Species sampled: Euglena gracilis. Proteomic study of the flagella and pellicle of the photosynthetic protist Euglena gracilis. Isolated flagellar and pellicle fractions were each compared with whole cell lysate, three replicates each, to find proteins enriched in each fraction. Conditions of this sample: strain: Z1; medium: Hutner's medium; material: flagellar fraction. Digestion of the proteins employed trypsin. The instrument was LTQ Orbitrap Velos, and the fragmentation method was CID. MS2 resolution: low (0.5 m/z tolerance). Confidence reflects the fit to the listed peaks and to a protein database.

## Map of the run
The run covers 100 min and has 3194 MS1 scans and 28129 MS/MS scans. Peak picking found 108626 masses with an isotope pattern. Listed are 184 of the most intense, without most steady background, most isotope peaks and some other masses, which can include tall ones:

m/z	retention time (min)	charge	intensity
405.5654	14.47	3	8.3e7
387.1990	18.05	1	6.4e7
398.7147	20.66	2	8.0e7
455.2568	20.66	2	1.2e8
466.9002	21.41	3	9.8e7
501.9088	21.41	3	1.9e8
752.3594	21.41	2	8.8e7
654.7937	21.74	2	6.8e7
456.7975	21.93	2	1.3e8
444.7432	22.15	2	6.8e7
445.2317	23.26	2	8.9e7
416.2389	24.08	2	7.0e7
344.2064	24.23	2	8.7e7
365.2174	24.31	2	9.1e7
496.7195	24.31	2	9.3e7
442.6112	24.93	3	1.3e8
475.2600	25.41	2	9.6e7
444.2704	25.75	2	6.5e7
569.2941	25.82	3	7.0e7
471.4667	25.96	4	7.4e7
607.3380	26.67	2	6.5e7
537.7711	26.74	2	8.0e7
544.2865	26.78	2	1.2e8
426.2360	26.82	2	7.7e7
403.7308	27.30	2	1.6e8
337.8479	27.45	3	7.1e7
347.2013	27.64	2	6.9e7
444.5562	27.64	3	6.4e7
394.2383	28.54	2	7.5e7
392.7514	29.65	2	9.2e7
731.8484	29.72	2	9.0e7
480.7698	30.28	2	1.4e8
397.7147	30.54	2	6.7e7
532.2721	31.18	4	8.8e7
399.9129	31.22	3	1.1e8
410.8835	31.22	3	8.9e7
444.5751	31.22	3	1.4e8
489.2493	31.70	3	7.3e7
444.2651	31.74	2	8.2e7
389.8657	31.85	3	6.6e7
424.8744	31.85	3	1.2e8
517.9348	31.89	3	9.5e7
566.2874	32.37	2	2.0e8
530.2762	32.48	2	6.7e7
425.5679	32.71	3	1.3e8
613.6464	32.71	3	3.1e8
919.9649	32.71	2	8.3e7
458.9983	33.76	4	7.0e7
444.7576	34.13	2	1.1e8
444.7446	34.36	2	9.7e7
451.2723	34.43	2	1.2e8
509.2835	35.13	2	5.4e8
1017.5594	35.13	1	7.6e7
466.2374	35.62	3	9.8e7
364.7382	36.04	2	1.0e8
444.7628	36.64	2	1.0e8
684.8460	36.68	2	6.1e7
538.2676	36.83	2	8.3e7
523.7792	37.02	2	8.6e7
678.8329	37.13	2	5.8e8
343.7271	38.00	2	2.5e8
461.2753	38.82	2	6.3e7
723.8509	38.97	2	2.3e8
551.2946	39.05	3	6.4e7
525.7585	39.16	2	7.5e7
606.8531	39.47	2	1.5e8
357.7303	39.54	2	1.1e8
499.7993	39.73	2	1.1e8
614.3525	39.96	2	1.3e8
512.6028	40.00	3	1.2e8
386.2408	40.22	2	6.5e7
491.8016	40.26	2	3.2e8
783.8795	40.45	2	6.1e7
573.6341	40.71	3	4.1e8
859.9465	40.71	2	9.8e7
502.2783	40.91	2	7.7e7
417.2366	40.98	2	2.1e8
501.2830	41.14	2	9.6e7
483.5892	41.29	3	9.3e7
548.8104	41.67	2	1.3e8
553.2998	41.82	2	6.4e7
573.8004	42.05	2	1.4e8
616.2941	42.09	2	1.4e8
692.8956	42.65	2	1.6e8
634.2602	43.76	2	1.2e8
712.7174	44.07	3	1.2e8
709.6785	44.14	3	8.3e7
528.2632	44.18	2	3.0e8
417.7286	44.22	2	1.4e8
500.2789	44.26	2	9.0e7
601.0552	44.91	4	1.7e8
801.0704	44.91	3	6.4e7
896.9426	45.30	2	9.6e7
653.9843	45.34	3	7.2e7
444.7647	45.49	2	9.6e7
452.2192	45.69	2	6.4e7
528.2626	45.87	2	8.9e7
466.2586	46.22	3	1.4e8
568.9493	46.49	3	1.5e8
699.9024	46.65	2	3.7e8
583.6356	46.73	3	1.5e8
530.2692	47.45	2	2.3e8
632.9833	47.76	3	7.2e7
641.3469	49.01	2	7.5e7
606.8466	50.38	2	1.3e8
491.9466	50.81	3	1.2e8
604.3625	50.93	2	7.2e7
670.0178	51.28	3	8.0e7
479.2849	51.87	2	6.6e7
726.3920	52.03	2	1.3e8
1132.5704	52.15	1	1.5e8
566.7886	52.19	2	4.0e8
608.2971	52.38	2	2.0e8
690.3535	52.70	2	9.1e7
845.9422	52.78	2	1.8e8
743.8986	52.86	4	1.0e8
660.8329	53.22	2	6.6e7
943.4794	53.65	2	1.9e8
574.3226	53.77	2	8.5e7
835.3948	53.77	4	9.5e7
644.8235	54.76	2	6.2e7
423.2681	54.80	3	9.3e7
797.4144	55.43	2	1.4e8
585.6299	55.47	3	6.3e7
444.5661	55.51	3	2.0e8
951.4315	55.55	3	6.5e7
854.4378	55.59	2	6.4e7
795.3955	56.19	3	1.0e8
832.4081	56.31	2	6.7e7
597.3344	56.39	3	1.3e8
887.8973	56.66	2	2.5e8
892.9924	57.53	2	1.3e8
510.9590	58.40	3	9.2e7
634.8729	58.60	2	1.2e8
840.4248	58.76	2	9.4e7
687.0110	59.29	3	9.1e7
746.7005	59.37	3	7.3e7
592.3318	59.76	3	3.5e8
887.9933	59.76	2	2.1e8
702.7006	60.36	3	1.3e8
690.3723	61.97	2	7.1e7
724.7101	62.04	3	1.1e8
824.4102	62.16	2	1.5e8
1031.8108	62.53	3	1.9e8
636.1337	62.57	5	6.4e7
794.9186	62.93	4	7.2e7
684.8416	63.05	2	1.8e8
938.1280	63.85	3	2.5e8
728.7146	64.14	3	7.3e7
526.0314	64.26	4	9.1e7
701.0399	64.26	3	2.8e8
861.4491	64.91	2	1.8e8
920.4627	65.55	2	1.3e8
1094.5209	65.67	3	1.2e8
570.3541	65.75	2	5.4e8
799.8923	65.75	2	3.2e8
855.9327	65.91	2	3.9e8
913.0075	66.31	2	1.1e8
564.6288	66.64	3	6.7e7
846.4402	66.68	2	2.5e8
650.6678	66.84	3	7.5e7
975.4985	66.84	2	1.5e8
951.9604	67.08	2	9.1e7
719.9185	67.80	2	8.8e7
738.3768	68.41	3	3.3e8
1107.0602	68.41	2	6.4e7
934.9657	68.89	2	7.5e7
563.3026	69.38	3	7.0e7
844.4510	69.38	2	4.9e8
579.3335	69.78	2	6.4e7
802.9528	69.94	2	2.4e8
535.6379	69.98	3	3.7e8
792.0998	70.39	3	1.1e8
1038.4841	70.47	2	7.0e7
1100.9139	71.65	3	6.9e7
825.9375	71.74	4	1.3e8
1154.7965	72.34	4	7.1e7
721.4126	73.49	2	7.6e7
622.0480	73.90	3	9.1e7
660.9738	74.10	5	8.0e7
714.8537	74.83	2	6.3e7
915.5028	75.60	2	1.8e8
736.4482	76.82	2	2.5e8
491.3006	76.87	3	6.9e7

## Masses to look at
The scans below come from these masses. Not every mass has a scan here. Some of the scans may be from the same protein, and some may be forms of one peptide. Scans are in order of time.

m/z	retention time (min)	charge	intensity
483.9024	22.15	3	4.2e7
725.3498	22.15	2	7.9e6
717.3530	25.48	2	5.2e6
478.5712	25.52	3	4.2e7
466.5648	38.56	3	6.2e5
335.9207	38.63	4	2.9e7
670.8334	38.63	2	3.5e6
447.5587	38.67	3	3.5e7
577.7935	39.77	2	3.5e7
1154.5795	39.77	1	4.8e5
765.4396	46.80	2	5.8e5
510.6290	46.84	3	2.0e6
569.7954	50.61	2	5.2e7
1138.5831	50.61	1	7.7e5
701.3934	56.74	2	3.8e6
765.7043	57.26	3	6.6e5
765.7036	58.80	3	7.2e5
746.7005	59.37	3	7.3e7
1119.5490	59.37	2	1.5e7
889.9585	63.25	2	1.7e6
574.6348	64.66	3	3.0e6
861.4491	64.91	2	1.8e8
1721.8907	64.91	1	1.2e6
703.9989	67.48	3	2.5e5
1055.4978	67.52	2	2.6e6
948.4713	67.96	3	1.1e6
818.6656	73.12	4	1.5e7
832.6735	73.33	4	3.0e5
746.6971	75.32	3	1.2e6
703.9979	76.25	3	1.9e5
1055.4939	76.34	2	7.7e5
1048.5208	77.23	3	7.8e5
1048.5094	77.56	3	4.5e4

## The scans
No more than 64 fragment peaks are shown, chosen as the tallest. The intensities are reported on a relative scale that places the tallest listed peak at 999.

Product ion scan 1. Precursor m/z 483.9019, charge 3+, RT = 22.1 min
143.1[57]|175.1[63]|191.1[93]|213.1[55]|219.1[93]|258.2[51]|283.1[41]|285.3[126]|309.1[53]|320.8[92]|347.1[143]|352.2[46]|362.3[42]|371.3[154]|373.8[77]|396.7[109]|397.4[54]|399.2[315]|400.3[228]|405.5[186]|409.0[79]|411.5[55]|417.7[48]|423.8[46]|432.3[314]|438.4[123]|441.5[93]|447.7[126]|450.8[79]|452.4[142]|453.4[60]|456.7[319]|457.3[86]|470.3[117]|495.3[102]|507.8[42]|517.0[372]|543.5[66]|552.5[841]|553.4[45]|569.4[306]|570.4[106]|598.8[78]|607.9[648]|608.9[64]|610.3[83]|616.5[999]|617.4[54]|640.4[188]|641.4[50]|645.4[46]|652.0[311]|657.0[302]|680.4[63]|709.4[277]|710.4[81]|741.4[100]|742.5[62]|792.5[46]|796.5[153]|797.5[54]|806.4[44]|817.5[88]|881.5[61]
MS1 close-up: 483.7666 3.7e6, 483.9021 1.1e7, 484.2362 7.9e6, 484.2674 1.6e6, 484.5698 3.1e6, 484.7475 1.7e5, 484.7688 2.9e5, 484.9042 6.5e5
Top candidate: M(+15.99)AQAAGYTAVASHR
Conf.: high, 99%
Other candidates: none
Source protein: phosphopyruvate hydratase (eno02, Q9LEK7, Euglena gracilis)
Labelled peaks: 175.1 (y1 +R), 399.2 (y3 +SH), 470.3 (y4 +A), 569.4 (y5 +V), 285.3 (y5++), 640.4 (y6 +A), 320.8 (y6++), 741.4 (y7 +T), 371.3 (y7++), 517.0 (y10++ +AGY), 552.5 (y11++ +A), 616.5 (y12++ +Q), 652.0 (y13++ +A), 219.1 (b2 +M(+15.99)A), 347.1 (b3 +Q), 709.4 (b7), 881.5 (b9 +TA), 441.5 (b9++), 396.7 (b8-H2O++), 432.3 (b9-H2O++), 191.1 (a2), 570.4 (y5 iso1), 641.4 (y6 iso1), 710.4 (b7 iso1), 742.5 (y7 iso1)

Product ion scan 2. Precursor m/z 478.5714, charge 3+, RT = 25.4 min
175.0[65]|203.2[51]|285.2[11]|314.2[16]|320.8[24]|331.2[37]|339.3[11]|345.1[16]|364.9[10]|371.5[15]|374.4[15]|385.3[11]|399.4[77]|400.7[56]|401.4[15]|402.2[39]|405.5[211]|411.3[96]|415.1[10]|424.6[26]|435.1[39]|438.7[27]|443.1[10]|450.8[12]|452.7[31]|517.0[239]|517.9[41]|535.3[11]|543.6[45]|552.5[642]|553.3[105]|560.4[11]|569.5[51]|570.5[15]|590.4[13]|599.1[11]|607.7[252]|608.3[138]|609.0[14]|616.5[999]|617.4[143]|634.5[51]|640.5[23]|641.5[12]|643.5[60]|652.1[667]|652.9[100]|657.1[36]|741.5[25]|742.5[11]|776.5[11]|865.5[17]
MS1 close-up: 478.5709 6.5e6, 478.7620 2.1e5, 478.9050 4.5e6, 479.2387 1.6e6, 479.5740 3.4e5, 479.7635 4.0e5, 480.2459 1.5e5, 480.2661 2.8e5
Against scan 1, this peptide measures about 15.99 Da lighter. Shared peaks include scan 1's y5, y6, y6++, y7, y10++, y11++, y12++ and y13++. Shifted by that mass: scan 1's b2 to 203.2, b3 to 331.2.
Top candidate: MAQAAGYTAVASHR
Conf.: high, 99%
Other candidates: none
Source protein: phosphopyruvate hydratase (eno02, Q9LEK7, Euglena gracilis)
Labelled peaks: 399.4 (y3 +SHR), 569.5 (y5 +VA), 640.5 (y6 +A), 320.8 (y6++), 741.5 (y7 +T), 452.7 (y8++ +Y), 517.0 (y10++ +AG), 552.5 (y11++ +A), 616.5 (y12++ +Q), 411.3 (y12+++), 652.1 (y13++ +A), 435.1 (y13+++), 203.2 (b2 +MA), 331.2 (b3 +Q), 402.2 (b4 +A), 405.5 (y12-H2O+++), 607.7 (y12-H2O++ or y12-NH3++), 570.5 (y5 iso1), 641.5 (y6 iso1), 742.5 (y7 iso1)

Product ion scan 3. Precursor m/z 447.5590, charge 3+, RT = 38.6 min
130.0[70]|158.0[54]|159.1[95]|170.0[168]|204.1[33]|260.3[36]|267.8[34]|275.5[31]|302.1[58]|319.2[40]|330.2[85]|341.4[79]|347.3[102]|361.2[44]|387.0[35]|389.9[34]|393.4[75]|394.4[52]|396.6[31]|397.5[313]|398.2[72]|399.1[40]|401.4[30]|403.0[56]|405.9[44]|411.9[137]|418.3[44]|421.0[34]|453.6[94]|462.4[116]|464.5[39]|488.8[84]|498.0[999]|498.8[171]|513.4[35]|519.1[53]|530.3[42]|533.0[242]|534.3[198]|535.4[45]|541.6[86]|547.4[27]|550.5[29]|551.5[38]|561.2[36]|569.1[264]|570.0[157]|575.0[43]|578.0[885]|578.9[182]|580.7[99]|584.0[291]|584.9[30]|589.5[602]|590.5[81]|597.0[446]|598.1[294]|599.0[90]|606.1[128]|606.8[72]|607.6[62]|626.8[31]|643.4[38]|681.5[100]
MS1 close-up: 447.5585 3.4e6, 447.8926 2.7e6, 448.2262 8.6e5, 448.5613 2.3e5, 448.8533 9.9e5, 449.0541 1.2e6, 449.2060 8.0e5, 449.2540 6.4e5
Top candidate: WC(+57.02)AEIFHHLK
Conf.: high, 99%
Other candidates: none
Source protein: phosphopyruvate hydratase (eno02, Q9LEK7, Euglena gracilis)
Labelled peaks: 260.3 (y2 +LK), 397.5 (y3 +H), 534.3 (y4 +H), 681.5 (y5 +F), 341.4 (y5++), 462.4 (y7++ +EI), 498.0 (y8++ +A), 578.0 (y9++ +C(+57.02)), 347.3 (b2 +WC(+57.02)), 418.3 (b3 +A), 547.4 (b4 +E), 541.6 (b8++), 453.6 (y7-H2O++), 569.1 (y9-H2O++), 319.2 (a2), 159.1 (imm W), 535.4 (y4 iso1)

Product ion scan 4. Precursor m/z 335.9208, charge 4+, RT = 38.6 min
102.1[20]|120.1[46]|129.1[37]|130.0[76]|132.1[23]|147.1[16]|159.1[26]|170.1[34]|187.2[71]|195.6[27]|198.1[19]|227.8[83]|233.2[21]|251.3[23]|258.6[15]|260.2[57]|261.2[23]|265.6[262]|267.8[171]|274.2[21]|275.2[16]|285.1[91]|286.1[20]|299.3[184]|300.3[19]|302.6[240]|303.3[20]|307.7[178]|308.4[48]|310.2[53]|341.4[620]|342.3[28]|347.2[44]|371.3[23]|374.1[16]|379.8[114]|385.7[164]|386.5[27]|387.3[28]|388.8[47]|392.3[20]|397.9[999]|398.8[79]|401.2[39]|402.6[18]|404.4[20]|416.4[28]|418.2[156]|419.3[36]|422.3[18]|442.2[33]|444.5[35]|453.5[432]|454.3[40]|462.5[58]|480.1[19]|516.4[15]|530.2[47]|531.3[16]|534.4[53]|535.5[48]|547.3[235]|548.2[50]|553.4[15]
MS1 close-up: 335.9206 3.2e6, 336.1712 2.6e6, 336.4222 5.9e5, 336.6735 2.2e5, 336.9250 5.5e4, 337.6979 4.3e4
The same neutral mass as scan 3, in a different charge state and at about the same time. Shared peaks include scan 3's b2, b3, b4, y2, y4 and y5++.
Top candidate: WC(+57.02)AEIFHHLK
Conf.: high, 99%
Other candidates: none
Source protein: phosphopyruvate hydratase (eno02, Q9LEK7, Euglena gracilis)
Labelled peaks: 260.2 (y2 +LK), 534.4 (y4 +HH), 267.8 (y4++), 341.4 (y5++ +F), 397.9 (y6++ +I), 265.6 (y6+++), 385.7 (y9+++ +C(+57.02)AE), 347.2 (b2 +WC(+57.02)), 418.2 (b3 +A), 547.3 (b4 +E), 453.5 (y7-H2O++), 120.1 (imm F), 419.3 (b3 iso1), 548.2 (b4 iso1)

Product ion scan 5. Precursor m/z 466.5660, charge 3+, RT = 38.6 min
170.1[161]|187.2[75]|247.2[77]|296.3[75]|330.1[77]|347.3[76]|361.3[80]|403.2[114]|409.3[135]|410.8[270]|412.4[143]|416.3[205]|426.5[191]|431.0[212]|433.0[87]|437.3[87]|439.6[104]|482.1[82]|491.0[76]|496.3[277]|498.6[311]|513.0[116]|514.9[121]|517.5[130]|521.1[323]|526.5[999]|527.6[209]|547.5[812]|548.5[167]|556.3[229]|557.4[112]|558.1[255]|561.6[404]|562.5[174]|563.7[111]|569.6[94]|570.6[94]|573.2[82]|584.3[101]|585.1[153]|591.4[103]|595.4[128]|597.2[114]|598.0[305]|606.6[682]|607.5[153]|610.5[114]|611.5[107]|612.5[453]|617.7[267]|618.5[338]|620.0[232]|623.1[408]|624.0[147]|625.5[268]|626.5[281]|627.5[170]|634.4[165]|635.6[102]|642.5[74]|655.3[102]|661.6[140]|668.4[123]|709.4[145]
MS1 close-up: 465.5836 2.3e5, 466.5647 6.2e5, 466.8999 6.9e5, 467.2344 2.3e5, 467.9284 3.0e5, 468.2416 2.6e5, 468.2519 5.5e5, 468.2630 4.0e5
Compared with scan 3, the neutral mass is about 57.02 Da heavier. The peaks in common include that scan's b2. Moved by the same mass, divided by the ion's charge: scan 3's y4 to 591.4, y7++ to 491.0, y8++ to 526.5, y9++ to 606.6.
Top candidate: WC(+57.02)AEIFHH(+57.02)LK
Conf.: low, 50%
Other candidates: WC(+57.02)AEIFH(+57.02)HLK (very low, 20%)
Source protein: phosphopyruvate hydratase (eno02, Q9LEK7, Euglena gracilis), if the peptide is right
Labelled peaks (top candidate): 591.4 (y4), 296.3 (y4++), 247.2 (y5+++ +F), 426.5 (y6++ +I), 491.0 (y7++ +E), 526.5 (y8++ +A), 606.6 (y9++ +C(+57.02)), 347.3 (b2 +WC(+57.02)), 626.5 (b9++)

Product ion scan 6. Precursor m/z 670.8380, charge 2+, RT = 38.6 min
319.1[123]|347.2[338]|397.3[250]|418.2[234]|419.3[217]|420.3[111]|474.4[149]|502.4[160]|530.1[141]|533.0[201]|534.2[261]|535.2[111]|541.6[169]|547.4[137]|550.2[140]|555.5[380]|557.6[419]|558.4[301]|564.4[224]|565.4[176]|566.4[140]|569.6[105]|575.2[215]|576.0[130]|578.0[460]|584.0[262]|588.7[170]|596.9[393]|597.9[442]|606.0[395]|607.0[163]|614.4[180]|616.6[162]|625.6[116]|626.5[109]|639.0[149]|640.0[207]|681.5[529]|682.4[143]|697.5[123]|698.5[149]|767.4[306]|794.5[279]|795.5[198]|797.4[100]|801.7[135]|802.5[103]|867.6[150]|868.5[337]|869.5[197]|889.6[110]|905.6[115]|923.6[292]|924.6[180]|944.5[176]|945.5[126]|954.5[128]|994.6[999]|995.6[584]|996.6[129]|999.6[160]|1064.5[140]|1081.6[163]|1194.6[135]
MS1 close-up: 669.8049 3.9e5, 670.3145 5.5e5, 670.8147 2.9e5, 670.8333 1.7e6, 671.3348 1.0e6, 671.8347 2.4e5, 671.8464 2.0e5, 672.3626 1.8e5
Same neutral mass as scan 3, in a different charge state and at about the same time. Recurring here: scan 3's b2, b3, b4, y3, y5 and y9++.
Top candidate: WC(+57.02)AEIFHHLK
Conf.: high, 99%
Other candidates: none
Source protein: phosphopyruvate hydratase (eno02, Q9LEK7, Euglena gracilis)
Labelled peaks: 397.3 (y3 +HLK), 681.5 (y5 +FH), 794.5 (y6 +I), 923.6 (y7 +E), 994.6 (y8 +A), 578.0 (y9++ +C(+57.02)), 347.2 (b2 +WC(+57.02)), 418.2 (b3 +A), 547.4 (b4 +E), 944.5 (b7 +IFH), 1081.6 (b8 +H), 1194.6 (b9 +L), 597.9 (b9++), 905.6 (y7-H2O), 319.1 (a2), 682.4 (y5 iso1), 924.6 (y7 iso1), 945.5 (b7 iso1), 995.6 (y8 iso1)

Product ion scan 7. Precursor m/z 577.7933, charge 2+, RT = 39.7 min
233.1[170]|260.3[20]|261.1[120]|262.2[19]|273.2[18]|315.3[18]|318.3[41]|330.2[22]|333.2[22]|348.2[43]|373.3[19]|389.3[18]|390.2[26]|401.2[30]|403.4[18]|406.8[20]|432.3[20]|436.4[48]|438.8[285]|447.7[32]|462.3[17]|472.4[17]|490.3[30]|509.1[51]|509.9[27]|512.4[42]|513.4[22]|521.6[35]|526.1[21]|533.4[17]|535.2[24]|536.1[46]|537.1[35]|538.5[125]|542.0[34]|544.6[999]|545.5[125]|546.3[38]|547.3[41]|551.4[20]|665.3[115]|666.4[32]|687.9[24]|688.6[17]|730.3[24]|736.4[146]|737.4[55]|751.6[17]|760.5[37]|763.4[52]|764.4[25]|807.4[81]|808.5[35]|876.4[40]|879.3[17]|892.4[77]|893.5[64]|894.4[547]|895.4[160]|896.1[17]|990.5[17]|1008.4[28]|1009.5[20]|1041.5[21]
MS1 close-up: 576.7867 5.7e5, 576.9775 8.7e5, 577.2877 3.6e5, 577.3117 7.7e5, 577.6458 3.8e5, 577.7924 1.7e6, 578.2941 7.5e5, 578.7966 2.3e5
Top candidate: LFSAAEM(+15.99)IEK
Conf.: high, 99%
Other candidates: none
Source protein: phosphopyruvate hydratase (eno02, Q9LEK7, Euglena gracilis)
Labelled peaks: 536.1 (y4), 665.3 (y5 +E), 333.2 (y5++), 736.4 (y6 +A), 807.4 (y7 +A), 894.4 (y8 +S), 447.7 (y8++), 1041.5 (y9 +F), 261.1 (b2 +LF), 348.2 (b3 +S), 490.3 (b5 +AA), 1008.4 (b9), 876.4 (y8-H2O), 438.8 (y8-H2O++), 330.2 (b3-H2O), 401.2 (b4-H2O), 233.1 (a2), 666.4 (y5 iso1), 737.4 (y6 iso1), 808.5 (y7 iso1), 895.4 (y8 iso1), 1009.5 (b9 iso1)

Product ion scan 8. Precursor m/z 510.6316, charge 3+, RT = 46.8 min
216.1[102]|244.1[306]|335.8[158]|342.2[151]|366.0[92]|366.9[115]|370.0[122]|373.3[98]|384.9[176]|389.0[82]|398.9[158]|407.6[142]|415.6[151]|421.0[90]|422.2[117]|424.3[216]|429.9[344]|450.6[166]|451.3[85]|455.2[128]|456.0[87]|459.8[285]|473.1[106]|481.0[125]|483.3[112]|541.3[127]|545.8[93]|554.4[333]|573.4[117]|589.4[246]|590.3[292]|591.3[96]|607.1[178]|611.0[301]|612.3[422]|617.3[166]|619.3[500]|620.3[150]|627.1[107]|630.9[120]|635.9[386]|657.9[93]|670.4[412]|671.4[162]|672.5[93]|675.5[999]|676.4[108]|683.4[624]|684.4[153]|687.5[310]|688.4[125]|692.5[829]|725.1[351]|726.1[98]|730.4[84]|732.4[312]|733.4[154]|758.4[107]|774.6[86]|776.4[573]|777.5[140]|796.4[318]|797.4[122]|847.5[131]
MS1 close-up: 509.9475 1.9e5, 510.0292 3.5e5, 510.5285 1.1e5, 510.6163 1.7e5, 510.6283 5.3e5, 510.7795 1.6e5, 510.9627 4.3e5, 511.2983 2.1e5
Top candidate: KGIELAAC(+57.02)NSILIK
Conf.: high, 99%
Other candidates: none
Source protein: phosphopyruvate hydratase (eno02, Q9LEK7, Euglena gracilis)
Labelled peaks: 373.3 (y3 +LIK), 573.4 (y5 +SI), 687.5 (y6 +N), 847.5 (y7 +C(+57.02)), 424.3 (y7++), 459.8 (y8++ +A), 541.3 (b5), 612.3 (b6 +A), 683.4 (b7 +A), 342.2 (b7++), 422.2 (b8++ +C(+57.02)), 635.9 (b12++), 692.5 (b13++ +I), 684.4 (b7 iso1), 688.4 (y6 iso1)

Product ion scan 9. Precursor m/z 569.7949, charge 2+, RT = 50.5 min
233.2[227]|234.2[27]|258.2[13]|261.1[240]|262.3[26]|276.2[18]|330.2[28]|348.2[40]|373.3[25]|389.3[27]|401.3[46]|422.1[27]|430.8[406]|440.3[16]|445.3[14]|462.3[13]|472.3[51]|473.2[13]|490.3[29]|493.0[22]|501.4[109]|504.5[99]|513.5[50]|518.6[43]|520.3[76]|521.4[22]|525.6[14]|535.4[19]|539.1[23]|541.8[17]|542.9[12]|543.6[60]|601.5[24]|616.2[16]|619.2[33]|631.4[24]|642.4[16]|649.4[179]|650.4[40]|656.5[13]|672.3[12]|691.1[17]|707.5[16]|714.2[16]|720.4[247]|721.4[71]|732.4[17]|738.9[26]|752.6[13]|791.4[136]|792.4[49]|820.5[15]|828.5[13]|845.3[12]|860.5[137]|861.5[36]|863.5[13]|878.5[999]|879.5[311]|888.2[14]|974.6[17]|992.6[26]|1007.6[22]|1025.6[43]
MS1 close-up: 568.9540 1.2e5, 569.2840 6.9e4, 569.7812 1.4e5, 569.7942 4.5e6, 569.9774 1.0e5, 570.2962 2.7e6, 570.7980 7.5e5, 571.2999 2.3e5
Against scan 7, the neutral mass is about 16.00 Da lighter. Shared peaks include that scan's b2, b3 and b5. Moved by the same mass: that scan's b9 to 992.6, y4 to 520.3, y5 to 649.4, y6 to 720.4, y7 to 791.4.
Top candidate: LFSAAEMIEK
Conf.: high, 99%
Other candidates: none
Source protein: phosphopyruvate hydratase (eno02, Q9LEK7, Euglena gracilis)
Labelled peaks: 389.3 (y3 +IEK), 520.3 (y4 +M), 649.4 (y5 +E), 720.4 (y6 +A), 791.4 (y7 +A), 878.5 (y8 +S), 1025.6 (y9 +F), 261.1 (b2 +LF), 348.2 (b3 +S), 490.3 (b5 +AA), 863.5 (b8 +EMI), 992.6 (b9 +E), 631.4 (y5-H2O), 860.5 (y8-H2O), 430.8 (y8-H2O++), 1007.6 (y9-H2O), 504.5 (y9-H2O++), 330.2 (b3-H2O), 401.3 (b4-H2O), 472.3 (b5-H2O), 601.5 (b6-H2O), 233.2 (a2), 473.2 (b5-H2O iso1), 521.4 (y4 iso1), 650.4 (y5 iso1), 721.4 (y6 iso1), 792.4 (y7 iso1), 879.5 (y8 iso1)

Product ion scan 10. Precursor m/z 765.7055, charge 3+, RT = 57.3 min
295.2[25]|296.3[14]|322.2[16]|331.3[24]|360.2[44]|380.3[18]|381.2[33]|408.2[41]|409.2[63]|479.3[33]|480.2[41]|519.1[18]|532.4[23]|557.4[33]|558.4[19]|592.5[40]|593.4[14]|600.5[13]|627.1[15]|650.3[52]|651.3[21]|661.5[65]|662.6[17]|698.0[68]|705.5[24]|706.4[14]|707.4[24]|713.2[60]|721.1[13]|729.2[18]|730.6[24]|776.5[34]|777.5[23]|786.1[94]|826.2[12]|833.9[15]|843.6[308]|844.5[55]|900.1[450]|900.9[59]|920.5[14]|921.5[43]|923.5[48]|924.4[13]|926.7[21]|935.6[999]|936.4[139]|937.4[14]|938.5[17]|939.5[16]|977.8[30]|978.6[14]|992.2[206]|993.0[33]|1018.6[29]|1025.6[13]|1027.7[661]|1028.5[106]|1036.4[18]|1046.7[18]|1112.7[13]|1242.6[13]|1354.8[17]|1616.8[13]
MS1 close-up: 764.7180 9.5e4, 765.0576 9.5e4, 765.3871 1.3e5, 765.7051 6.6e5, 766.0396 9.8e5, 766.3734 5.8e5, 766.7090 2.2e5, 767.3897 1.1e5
Top candidate: none found

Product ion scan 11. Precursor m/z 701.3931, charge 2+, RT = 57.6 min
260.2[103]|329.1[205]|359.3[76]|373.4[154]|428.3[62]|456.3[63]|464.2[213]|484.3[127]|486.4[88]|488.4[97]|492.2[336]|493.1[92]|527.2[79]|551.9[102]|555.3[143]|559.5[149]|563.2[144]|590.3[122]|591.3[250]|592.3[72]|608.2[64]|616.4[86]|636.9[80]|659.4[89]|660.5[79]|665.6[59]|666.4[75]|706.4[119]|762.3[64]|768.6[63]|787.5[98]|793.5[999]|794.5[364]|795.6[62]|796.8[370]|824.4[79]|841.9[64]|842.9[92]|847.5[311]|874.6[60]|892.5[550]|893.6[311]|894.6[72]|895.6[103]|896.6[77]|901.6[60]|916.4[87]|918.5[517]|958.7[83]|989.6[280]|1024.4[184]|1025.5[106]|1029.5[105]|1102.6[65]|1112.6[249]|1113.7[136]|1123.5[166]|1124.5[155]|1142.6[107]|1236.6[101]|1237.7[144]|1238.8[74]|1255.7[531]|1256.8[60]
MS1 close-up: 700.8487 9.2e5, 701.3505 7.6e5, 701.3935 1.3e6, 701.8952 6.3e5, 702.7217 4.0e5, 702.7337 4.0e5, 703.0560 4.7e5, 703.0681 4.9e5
Relative to scan 8, the neutral mass is about 128.10 Da lighter. Recurring here: scan 8's y3 and y7. Shifted by that mass: scan 8's b6 to 484.3 (b5 here), b7 to 555.3 (b6 here).
Top candidate: GIELAAC(+57.02)NSILIK
Conf.: high, 99%
Other candidates: none
Source protein: phosphopyruvate hydratase (eno02, Q9LEK7, Euglena gracilis)
Labelled peaks: 260.2 (y2 +IK), 373.4 (y3 +L), 486.4 (y4 +I), 847.5 (y7 +C(+57.02)NS), 918.5 (y8 +A), 989.6 (y9 +A), 1102.6 (y10 +L), 551.9 (y10++), 616.4 (y11++ +E), 484.3 (b5), 555.3 (b6 +A), 916.4 (b9 +C(+57.02)NS), 1029.5 (b10 +I), 1142.6 (b11 +L), 1255.7 (b12 +I), 901.6 (y8-NH3), 1237.7 (b12-H2O), 456.3 (a5), 1256.8 (b12 iso1)

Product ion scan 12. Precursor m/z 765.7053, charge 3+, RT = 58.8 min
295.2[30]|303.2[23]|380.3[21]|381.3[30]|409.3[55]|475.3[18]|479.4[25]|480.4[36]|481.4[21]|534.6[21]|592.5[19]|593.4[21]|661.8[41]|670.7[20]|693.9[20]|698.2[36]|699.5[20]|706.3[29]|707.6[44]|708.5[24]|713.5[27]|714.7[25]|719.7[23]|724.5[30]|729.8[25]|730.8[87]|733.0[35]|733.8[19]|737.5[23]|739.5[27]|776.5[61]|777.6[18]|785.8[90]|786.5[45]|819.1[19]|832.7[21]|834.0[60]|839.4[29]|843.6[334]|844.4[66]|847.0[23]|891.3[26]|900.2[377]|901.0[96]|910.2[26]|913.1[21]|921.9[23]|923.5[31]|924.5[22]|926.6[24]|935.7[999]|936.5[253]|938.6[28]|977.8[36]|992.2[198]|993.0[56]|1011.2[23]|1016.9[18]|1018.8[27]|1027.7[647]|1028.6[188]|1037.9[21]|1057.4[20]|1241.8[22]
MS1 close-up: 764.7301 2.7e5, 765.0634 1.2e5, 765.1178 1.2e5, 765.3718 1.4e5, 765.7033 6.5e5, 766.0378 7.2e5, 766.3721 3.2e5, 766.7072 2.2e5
Top candidate: QIAIALDC(+57.02)ASSELFD(+57.02)EGDRK
Conf.: very low, 30%
Other candidates: QIAIALDC(+57.02)ASSELFDEGD(+57.02)RK (very low, 20%); QIAIALDC(+57.02)ASSELFDE(+57.02)GDRK (very low, 20%)
Source protein: phosphopyruvate hydratase (eno02, Q9LEK7, Euglena gracilis), if the peptide is right
Labelled peaks (top candidate): 303.2 (y2 +RK), 475.3 (y4 +GD), 776.5 (y6 +D(+57.02)E), 923.5 (y7 +F), 785.8 (y13++), 843.6 (y14++ +D), 900.2 (y15++ +L), 935.7 (y16++ +A), 992.2 (y17++ +I), 1027.7 (y18++ +A), 295.2 (b3-H2O), 409.3 (b4-NH3), 593.4 (b6-NH3), 777.6 (y6 iso1), 924.5 (y7 iso1)

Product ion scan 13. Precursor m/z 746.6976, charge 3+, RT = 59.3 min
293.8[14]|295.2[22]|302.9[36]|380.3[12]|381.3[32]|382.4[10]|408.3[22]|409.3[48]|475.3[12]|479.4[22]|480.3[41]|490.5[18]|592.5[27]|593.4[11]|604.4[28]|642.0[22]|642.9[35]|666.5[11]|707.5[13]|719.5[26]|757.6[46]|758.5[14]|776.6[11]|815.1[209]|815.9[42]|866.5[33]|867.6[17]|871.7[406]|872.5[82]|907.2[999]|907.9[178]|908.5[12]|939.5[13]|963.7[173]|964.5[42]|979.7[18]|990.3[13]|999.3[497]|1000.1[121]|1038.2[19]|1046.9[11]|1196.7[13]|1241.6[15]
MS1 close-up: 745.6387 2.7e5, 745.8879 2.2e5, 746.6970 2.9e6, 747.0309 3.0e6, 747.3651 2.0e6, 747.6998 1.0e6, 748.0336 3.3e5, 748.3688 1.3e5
Top candidate: QIAIALDC(+57.02)ASSELFDEGDRK
Conf.: high, 99%
Other candidates: none
Source protein: phosphopyruvate hydratase (eno02, Q9LEK7, Euglena gracilis)
Labelled peaks: 604.4 (y5), 302.9 (y5++), 719.5 (y6 +D), 866.5 (y7 +F), 642.0 (y11++), 757.6 (y13++ +C(+57.02)A), 815.1 (y14++ +D), 871.7 (y15++ +L), 907.2 (y16++ +A), 963.7 (y17++ +I), 642.9 (y17+++), 999.3 (y18++ +A), 295.2 (b3-H2O), 408.3 (b4-H2O), 409.3 (b4-NH3), 479.4 (b5-H2O), 480.3 (b5-NH3), 592.5 (b6-H2O), 593.4 (b6-H2O iso1)

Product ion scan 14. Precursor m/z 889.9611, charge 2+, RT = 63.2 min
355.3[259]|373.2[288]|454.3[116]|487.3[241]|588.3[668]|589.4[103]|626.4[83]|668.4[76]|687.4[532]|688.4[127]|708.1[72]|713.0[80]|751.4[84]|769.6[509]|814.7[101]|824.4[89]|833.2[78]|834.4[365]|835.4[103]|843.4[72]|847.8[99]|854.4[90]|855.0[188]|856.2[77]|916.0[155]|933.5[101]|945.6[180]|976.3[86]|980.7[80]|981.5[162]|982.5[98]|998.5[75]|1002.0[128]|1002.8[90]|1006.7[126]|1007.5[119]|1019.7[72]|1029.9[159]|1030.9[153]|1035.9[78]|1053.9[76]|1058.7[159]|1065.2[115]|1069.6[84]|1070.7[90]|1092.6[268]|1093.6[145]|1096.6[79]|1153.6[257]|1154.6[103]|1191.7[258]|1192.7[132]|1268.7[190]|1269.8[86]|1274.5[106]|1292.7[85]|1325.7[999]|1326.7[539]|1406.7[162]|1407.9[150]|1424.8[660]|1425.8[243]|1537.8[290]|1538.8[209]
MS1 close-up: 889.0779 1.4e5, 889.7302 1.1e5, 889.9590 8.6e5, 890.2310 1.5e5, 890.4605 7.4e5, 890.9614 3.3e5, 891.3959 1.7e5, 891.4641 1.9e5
Top candidate: IQIVGDD(+57.02)FFVTNPTR
Conf.: medium, 70%
Other candidates: IQIVGD(+57.02)DFFVTNPTR (very low, 5%)
Source protein: phosphopyruvate hydratase (eno02, Q9LEK7, Euglena gracilis), if the peptide is right
Labelled peaks (top candidate): 373.2 (y3 +PTR), 487.3 (y4 +N), 588.3 (y5 +T), 687.4 (y6 +V), 834.4 (y7 +F), 981.5 (y8 +F), 1153.6 (y9 +D(+57.02)), 1268.7 (y10 +D), 1325.7 (y11 +G), 1424.8 (y12 +V), 713.0 (y12++), 1537.8 (y13 +I), 769.6 (y13++), 355.3 (b3 +IQI), 454.3 (b4 +V), 626.4 (b6 +GD), 1092.6 (b9 +D(+57.02)FF), 1191.7 (b10 +V), 1292.7 (b11 +T), 1406.7 (b12 +N), 589.4 (y5 iso1), 688.4 (y6 iso1), 835.4 (y7 iso1), 982.5 (y8 iso1), 1093.6 (b9 iso1), 1154.6 (y9 iso1), 1192.7 (b10 iso1), 1269.8 (y10 iso1), 1326.7 (y11 iso1), 1407.9 (b12 iso1), 1425.8 (y12 iso1), 1538.8 (y13 iso1)

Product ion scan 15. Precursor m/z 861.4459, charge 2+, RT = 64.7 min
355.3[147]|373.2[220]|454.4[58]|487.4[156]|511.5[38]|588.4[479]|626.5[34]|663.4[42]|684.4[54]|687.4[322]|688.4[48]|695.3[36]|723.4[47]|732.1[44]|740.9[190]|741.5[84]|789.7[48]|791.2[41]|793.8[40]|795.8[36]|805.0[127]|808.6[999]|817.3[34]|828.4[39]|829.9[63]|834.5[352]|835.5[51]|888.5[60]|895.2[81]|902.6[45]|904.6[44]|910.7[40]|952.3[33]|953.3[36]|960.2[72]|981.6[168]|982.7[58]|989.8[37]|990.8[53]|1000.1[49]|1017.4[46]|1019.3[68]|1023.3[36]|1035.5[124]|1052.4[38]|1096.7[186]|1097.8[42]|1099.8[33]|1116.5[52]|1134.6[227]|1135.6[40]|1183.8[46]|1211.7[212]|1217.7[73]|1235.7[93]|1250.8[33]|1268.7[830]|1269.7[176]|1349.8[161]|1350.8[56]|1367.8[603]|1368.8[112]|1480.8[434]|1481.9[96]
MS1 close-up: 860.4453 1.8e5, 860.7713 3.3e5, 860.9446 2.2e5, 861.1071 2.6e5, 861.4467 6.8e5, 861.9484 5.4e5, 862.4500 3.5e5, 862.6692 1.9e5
Top candidate: IQIVGDDFFVTNPTR
Conf.: high, 99%
Other candidates: none
Source protein: phosphopyruvate hydratase (eno02, Q9LEK7, Euglena gracilis)
Labelled peaks: 373.2 (y3 +PTR), 487.4 (y4 +N), 588.4 (y5 +T), 687.4 (y6 +V), 834.5 (y7 +F), 981.6 (y8 +F), 1096.7 (y9 +D), 1211.7 (y10 +D), 1268.7 (y11 +G), 1367.8 (y12 +V), 684.4 (y12++), 1480.8 (y13 +I), 740.9 (y13++), 805.0 (y14++ +Q), 355.3 (b3 +IQI), 454.4 (b4 +V), 511.5 (b5 +G), 626.5 (b6 +D), 741.5 (b7 +D), 888.5 (b8 +F), 1035.5 (b9 +F), 1134.6 (b10 +V), 1235.7 (b11 +T), 1349.8 (b12 +N), 723.4 (b7-H2O), 1217.7 (b11-H2O), 688.4 (y6 iso1), 835.5 (y7 iso1), 982.7 (y8 iso1), 1097.8 (y9 iso1), 1135.6 (b10 iso1), 1269.7 (y11 iso1), 1350.8 (b12 iso1), 1368.8 (y12 iso1), 1481.9 (y13 iso1)

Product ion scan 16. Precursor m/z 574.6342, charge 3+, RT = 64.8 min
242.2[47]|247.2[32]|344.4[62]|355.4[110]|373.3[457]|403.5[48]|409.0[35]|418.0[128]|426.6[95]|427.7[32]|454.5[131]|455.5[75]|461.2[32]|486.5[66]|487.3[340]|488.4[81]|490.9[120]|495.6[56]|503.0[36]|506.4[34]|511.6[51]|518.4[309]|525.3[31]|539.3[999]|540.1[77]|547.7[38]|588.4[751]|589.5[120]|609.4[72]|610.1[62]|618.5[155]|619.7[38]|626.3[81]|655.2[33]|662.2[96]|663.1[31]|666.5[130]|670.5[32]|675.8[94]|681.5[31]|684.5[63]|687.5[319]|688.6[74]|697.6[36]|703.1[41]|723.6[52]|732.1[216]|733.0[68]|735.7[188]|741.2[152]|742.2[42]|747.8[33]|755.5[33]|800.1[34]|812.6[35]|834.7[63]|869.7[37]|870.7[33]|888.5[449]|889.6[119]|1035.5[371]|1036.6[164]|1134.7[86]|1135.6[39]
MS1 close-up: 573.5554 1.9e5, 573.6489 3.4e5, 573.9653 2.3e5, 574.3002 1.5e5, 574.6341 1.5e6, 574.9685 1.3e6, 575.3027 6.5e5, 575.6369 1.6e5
The same neutral mass as scan 15, in a different charge state and at about the same time. The peaks in common include scan 15's b9, b10, y3, y4, y5, y6, y12++ and y13++.
Top candidate: IQIVGDDFFVTNPTR
Conf.: high, 99%
Other candidates: none
Source protein: phosphopyruvate hydratase (eno02, Q9LEK7, Euglena gracilis)
Labelled peaks: 373.3 (y3 +PTR), 487.3 (y4 +N), 588.4 (y5 +T), 687.5 (y6 +V), 344.4 (y6++), 418.0 (y7++ +F), 684.5 (y12++), 741.2 (y13++ +I), 242.2 (b2 +IQ), 355.4 (b3 +I), 454.5 (b4 +V), 888.5 (b8), 1035.5 (b9 +F), 518.4 (b9++), 1134.7 (b10 +V), 618.5 (b11++ +T), 670.5 (y6-NH3), 732.1 (y13-H2O++), 666.5 (b12-H2O++), 488.4 (y4 iso1), 589.5 (y5 iso1), 688.6 (y6 iso1), 889.6 (b8 iso1), 1036.6 (b9 iso1), 1135.6 (b10 iso1)

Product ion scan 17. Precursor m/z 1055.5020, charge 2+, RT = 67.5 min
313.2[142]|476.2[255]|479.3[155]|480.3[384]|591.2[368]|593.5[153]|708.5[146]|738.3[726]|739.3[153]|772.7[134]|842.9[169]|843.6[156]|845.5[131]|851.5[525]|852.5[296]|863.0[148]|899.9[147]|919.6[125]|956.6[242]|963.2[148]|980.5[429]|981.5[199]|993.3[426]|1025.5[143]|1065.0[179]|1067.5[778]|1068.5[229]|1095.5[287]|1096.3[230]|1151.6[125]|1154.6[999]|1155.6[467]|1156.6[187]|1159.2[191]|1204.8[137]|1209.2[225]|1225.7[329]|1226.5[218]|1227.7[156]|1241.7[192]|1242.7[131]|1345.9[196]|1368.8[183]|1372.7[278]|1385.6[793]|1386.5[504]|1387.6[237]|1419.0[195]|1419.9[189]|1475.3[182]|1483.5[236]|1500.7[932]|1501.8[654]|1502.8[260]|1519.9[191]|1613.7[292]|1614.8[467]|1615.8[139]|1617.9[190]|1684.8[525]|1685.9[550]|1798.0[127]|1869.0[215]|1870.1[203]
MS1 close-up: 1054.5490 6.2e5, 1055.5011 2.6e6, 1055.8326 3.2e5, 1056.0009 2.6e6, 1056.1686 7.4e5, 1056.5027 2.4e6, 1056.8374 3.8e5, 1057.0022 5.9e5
Relative to scan 13, this peptide measures about 128.08 Da lighter. Moved by the same mass, divided by the ion's charge: that scan's y5 to 476.2 (y4 here), y6 to 591.2 (y5 here), y7 to 738.3 (y6 here), y16++ to 842.9 (y15++ here).
Top candidate: QIAIALDC(+57.02)ASSELFDEGDR
Conf.: high, 99%
Other candidates: none
Source protein: phosphopyruvate hydratase (eno02, Q9LEK7, Euglena gracilis)
Labelled peaks: 476.2 (y4), 591.2 (y5 +D), 738.3 (y6 +F), 851.5 (y7 +L), 980.5 (y8 +E), 1067.5 (y9 +S), 1154.6 (y10 +S), 1225.7 (y11 +A), 1385.6 (y12 +C(+57.02)), 1500.7 (y13 +D), 1613.7 (y14 +L), 1684.8 (y15 +A), 842.9 (y15++), 1798.0 (y16 +I), 1869.0 (y17 +A), 313.2 (b3 +QIA), 956.6 (b9), 1372.7 (b13), 1519.9 (b14 +F), 1483.5 (y13-NH3), 479.3 (b5-H2O), 480.3 (b5-NH3), 593.5 (b6-NH3), 708.5 (b7-NH3), 1025.5 (b10-H2O), 1241.7 (b12-H2O), 1617.9 (b15-NH3), 739.3 (y6 iso1), 852.5 (y7 iso1), 981.5 (y8 iso1), 1068.5 (y9 iso1), 1155.6 (y10 iso1), 1226.5 (y11 iso1), 1386.5 (y12 iso1), 1501.8 (y13 iso1), 1685.9 (y15 iso1), 1870.1 (y17 iso1)

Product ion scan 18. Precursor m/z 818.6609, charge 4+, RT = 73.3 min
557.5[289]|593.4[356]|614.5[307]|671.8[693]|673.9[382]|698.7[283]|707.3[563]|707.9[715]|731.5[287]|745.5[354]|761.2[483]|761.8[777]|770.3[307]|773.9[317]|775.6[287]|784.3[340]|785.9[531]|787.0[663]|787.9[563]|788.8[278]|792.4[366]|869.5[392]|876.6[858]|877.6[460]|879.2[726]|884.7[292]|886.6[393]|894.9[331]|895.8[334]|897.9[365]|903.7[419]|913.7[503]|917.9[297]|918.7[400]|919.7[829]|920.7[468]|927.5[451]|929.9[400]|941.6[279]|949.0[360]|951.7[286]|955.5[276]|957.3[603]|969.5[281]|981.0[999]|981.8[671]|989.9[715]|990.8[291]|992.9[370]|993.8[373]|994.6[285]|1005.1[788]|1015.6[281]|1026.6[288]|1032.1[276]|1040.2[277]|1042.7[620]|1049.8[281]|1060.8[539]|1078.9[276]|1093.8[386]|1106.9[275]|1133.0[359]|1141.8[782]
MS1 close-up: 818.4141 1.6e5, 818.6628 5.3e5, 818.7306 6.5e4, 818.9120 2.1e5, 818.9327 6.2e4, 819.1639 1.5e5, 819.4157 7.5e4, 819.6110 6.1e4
Top candidate: KAGHVTSVGDEGGFAPN(+0.98)LDNDEALDFVIAAIK
Conf.: low, 45%
Other candidates: KAGHVTSVGDEGGFAPNLDN(+0.98)DEALDFVIAAIK (very low, 30%)
Source protein: phosphopyruvate hydratase (eno02, Q9LEK7, Euglena gracilis), if the peptide is right
Labelled peaks (top candidate): 614.5 (y6), 761.8 (y7 +F), 876.6 (y8 +D), 989.9 (y9 +L), 1060.8 (y10 +A), 1106.9 (b22++), 877.6 (y8 iso1), 990.8 (y9 iso1)

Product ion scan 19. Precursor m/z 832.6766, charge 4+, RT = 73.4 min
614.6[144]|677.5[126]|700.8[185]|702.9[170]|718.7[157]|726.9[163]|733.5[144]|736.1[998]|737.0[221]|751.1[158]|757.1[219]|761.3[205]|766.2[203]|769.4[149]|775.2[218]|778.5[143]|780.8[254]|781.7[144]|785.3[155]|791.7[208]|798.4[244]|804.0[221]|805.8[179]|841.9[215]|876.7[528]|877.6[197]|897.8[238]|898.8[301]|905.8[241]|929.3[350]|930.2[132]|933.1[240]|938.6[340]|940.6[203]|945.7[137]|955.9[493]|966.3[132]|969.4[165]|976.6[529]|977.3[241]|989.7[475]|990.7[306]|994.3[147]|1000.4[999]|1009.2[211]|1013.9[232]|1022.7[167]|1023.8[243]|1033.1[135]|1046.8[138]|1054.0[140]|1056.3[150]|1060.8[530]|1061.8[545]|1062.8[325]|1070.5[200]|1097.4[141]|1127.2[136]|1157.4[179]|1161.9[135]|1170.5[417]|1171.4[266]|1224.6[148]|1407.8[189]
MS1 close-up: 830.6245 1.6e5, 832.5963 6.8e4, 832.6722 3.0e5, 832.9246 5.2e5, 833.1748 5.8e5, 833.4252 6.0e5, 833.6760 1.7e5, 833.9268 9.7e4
Top candidate: KAGHVTSVGD(+57.02)EGGFAPNLDNDEALDFVIAAIK
Conf.: very low, 15%
Other candidates: KAGH(+57.02)VTSVGDEGGFAPNLDNDEALDFVIAAIK (very low, 10%); KAGHVTSVGDE(+57.02)GGFAPNLDNDEALDFVIAAIK (very low, 5%)
Source protein: phosphopyruvate hydratase (eno02, Q9LEK7, Euglena gracilis), if the peptide is right
Labelled peaks (top candidate): 614.6 (y6), 876.7 (y8 +DF), 989.7 (y9 +L), 1060.8 (y10 +A), 736.1 (b15++), 955.9 (b19++), 1170.5 (b23++), 938.6 (b27+++), 976.6 (b28+++ +I), 877.6 (y8 iso1), 990.7 (y9 iso1)

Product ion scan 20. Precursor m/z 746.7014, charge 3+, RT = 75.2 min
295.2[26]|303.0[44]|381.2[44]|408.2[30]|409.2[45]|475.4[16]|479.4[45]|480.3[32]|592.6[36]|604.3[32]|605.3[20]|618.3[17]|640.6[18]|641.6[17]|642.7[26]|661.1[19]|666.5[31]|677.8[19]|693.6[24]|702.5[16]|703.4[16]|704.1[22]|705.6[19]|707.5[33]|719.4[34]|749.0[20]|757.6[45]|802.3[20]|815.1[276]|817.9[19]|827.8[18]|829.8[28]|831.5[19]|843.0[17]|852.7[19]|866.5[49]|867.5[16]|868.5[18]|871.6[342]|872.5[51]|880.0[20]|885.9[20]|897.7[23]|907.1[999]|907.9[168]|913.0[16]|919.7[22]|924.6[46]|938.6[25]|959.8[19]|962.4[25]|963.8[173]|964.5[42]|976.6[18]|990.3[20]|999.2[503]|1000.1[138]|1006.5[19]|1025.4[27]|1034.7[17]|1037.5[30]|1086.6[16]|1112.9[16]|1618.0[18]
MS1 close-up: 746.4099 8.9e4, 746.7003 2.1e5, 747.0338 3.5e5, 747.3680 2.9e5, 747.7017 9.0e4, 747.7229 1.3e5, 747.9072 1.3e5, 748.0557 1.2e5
Same precursor as scan 13, but 16 min later. The peaks in common include that scan's y7, y13++, y14++, y15++, y16++, y17++, y17+++ and y18++.
Top candidate: QIAIALDC(+57.02)ASSELFDEGDRK
Conf.: high, 99%
Other candidates: none
Source protein: phosphopyruvate hydratase (eno02, Q9LEK7, Euglena gracilis)
Labelled peaks: 604.3 (y5), 303.0 (y5++), 719.4 (y6 +D), 866.5 (y7 +F), 757.6 (y13++), 815.1 (y14++ +D), 871.6 (y15++ +L), 907.1 (y16++ +A), 963.8 (y17++ +I), 642.7 (y17+++), 999.2 (y18++ +A), 666.5 (y18+++), 704.1 (y19+++ +I), 962.4 (y8-NH3), 295.2 (b3-H2O), 408.2 (b4-H2O), 409.2 (b4-NH3), 479.4 (b5-H2O), 707.5 (b7-H2O), 938.6 (b9-H2O), 1037.5 (b19-H2O++)

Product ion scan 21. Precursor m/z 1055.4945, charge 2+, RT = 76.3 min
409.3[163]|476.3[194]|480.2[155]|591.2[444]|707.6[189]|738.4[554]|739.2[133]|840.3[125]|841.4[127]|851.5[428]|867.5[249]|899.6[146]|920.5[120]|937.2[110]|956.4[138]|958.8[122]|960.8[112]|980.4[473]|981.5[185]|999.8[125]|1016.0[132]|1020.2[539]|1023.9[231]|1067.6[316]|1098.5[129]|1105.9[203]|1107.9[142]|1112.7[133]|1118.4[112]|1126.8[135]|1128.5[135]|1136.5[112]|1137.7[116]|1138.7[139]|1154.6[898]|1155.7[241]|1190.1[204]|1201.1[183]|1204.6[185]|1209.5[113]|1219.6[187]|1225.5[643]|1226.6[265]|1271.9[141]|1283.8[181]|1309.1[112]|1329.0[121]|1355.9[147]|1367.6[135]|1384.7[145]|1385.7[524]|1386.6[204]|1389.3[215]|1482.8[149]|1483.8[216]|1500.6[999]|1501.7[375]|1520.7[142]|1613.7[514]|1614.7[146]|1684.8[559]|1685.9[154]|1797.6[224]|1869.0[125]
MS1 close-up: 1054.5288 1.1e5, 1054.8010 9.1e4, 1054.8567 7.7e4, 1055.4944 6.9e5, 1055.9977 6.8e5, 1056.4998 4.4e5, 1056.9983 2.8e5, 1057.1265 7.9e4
Same precursor as scan 17, but 9 min later. The peaks in common include that scan's y9, y10, y11, y12, y13, y14, y15 and y17.
Top candidate: QIAIALDC(+57.02)ASSELFDEGDR
Conf.: high, 99%
Other candidates: none
Source protein: phosphopyruvate hydratase (eno02, Q9LEK7, Euglena gracilis)
Labelled peaks: 476.3 (y4), 591.2 (y5 +D), 738.4 (y6 +F), 851.5 (y7 +L), 980.4 (y8 +E), 1067.6 (y9 +S), 1154.6 (y10 +S), 1225.5 (y11 +A), 1385.7 (y12 +C(+57.02)), 1500.6 (y13 +D), 1613.7 (y14 +L), 1684.8 (y15 +A), 899.6 (y16++ +I), 1869.0 (y17 +A), 1136.5 (y10-H2O), 409.3 (b4-NH3), 707.6 (b7-H2O), 867.5 (b8-H2O), 1112.7 (b11-H2O), 981.5 (y8 iso1), 1155.7 (y10 iso1), 1226.6 (y11 iso1), 1386.6 (y12 iso1), 1501.7 (y13 iso1), 1614.7 (y14 iso1), 1685.9 (y15 iso1)

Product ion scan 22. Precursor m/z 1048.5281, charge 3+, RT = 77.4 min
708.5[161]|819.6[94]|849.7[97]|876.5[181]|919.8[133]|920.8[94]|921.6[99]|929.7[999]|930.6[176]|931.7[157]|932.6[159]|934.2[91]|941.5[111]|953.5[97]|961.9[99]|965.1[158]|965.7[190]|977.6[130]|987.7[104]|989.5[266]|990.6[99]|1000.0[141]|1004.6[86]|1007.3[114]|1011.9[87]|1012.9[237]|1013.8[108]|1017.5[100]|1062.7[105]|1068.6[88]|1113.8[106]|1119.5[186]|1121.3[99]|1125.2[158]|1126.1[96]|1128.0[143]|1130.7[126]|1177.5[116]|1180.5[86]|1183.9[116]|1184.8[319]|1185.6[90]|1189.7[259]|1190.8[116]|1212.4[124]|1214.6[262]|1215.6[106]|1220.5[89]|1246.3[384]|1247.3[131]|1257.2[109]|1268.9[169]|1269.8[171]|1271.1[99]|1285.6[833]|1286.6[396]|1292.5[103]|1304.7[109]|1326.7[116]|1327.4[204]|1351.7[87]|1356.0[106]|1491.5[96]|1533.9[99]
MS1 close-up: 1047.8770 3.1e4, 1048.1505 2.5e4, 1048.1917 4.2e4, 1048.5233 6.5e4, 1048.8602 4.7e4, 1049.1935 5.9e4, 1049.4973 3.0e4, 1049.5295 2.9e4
Top candidate: AGHVTSVGDEGGFAPNLDNDEALDFVIAAIK with an M+1 precursor
Conf.: fairly high, 90%
Other candidates: none
Source protein: phosphopyruvate hydratase (eno02, Q9LEK7, Euglena gracilis)
Labelled peaks: 876.5 (y8), 989.5 (y9 +L), 1189.7 (y11 +EA), 1304.7 (y12 +D), 1533.9 (y14 +DN), 929.7 (y17++ +PNL), 965.1 (y18++ +A), 1246.3 (y24++), 953.5 (b10), 1214.6 (b13 +GGF), 1285.6 (b14 +A), 977.6 (b20++), 1068.6 (b22-H2O++), 1125.2 (b23-H2O++), 990.6 (y9 iso1), 1190.8 (y11 iso1), 1215.6 (b13 iso1), 1286.6 (b14 iso1)

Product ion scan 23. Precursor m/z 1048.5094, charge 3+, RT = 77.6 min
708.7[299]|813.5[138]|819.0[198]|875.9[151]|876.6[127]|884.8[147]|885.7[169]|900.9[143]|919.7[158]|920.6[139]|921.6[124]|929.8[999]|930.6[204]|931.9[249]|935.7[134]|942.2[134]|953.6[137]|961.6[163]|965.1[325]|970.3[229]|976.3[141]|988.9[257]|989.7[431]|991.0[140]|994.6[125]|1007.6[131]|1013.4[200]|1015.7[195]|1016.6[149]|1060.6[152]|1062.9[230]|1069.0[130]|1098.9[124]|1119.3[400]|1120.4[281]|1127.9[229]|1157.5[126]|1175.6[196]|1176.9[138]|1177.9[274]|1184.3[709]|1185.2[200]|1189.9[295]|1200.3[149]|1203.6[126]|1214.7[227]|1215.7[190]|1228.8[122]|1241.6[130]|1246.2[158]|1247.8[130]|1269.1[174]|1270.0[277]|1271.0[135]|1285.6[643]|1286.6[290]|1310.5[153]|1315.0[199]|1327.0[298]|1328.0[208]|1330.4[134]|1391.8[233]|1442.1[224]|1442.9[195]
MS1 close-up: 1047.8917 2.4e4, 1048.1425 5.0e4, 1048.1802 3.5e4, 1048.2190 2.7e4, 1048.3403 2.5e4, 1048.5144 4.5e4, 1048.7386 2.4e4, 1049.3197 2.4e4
Top candidate: AGHVTSVGDEGGFAPN(+0.98)LDNDEALDFVIAAIK
Conf.: very low, 35%
Other candidates: AGHVTSVGDEGGFAPNLDN(+0.98)DEALDFVIAAIK (very low, 25%); AGHVTSVGDEGGFAPNLDNDEALDFVIAAIK with an M+1 precursor (very low, 25%)
Source protein: phosphopyruvate hydratase (eno02, Q9LEK7, Euglena gracilis)
Labelled peaks (top candidate): 876.6 (y8), 989.7 (y9 +L), 1060.6 (y10 +A), 1189.9 (y11 +E), 929.8 (y17++), 953.6 (b10), 1214.7 (b13 +GGF), 1285.6 (b14 +A), 1215.7 (b13 iso1), 1286.6 (b14 iso1)

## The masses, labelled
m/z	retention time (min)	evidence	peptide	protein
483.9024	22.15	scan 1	M(+15.99)AQAAGYTAVASHR	eno02
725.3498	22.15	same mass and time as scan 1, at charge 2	M(+15.99)AQAAGYTAVASHR	eno02
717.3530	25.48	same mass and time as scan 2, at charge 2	MAQAAGYTAVASHR	eno02
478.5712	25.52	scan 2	MAQAAGYTAVASHR	eno02
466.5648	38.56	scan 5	WC(+57.02)AEIFHH(+57.02)LK (uncertain)	eno02, if the peptide is right
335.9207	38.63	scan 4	WC(+57.02)AEIFHHLK	eno02
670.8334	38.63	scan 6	WC(+57.02)AEIFHHLK	eno02
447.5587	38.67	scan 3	WC(+57.02)AEIFHHLK	eno02
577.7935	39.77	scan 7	LFSAAEM(+15.99)IEK	eno02
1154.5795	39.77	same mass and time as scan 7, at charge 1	LFSAAEM(+15.99)IEK	eno02
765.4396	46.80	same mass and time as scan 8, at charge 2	KGIELAAC(+57.02)NSILIK	eno02
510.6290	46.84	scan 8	KGIELAAC(+57.02)NSILIK	eno02
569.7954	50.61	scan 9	LFSAAEMIEK	eno02
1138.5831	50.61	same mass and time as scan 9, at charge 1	LFSAAEMIEK	eno02
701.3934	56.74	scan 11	GIELAAC(+57.02)NSILIK	eno02
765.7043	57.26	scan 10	not assigned	-
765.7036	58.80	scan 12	QIAIALDC(+57.02)ASSELFD(+57.02)EGDRK (only a guess)	eno02, if the peptide is right
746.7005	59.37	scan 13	QIAIALDC(+57.02)ASSELFDEGDRK	eno02
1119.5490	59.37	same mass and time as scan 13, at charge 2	QIAIALDC(+57.02)ASSELFDEGDRK	eno02
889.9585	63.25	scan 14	IQIVGDD(+57.02)FFVTNPTR (uncertain)	eno02, if the peptide is right
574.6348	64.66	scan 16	IQIVGDDFFVTNPTR	eno02
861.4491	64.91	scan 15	IQIVGDDFFVTNPTR	eno02
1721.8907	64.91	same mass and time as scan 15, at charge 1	IQIVGDDFFVTNPTR	eno02
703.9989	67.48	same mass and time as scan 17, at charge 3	QIAIALDC(+57.02)ASSELFDEGDR	eno02
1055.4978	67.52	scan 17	QIAIALDC(+57.02)ASSELFDEGDR	eno02
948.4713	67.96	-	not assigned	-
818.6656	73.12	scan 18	KAGHVTSVGDEGGFAPN(+0.98)LDNDEALDFVIAAIK (only a guess)	eno02, if the peptide is right
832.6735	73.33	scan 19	KAGHVTSVGD(+57.02)EGGFAPNLDNDEALDFVIAAIK (only a guess)	eno02, if the peptide is right
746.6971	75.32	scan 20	QIAIALDC(+57.02)ASSELFDEGDRK	eno02
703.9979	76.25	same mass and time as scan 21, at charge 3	QIAIALDC(+57.02)ASSELFDEGDR	eno02
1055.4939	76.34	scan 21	QIAIALDC(+57.02)ASSELFDEGDR	eno02
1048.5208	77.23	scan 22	AGHVTSVGDEGGFAPNLDNDEALDFVIAAIK with an M+1 precursor	eno02
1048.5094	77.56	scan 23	AGHVTSVGDEGGFAPN(+0.98)LDNDEALDFVIAAIK (modification uncertain)	eno02

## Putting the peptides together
- Scans 1, 2, 3, 4, 6, 7, 8, 9, 11, 13, 15, 16, 17, 20, 21, 22 and 23: 9 peptides of phosphopyruvate hydratase (eno02, Q9LEK7, Euglena gracilis). These scans cover residues 184-193, 199-229, 238-257, 269-278, 314-328, 331-344 and 360-373 of its 431 residues. Scans 5, 12, 14, 18 and 19 may belong here too.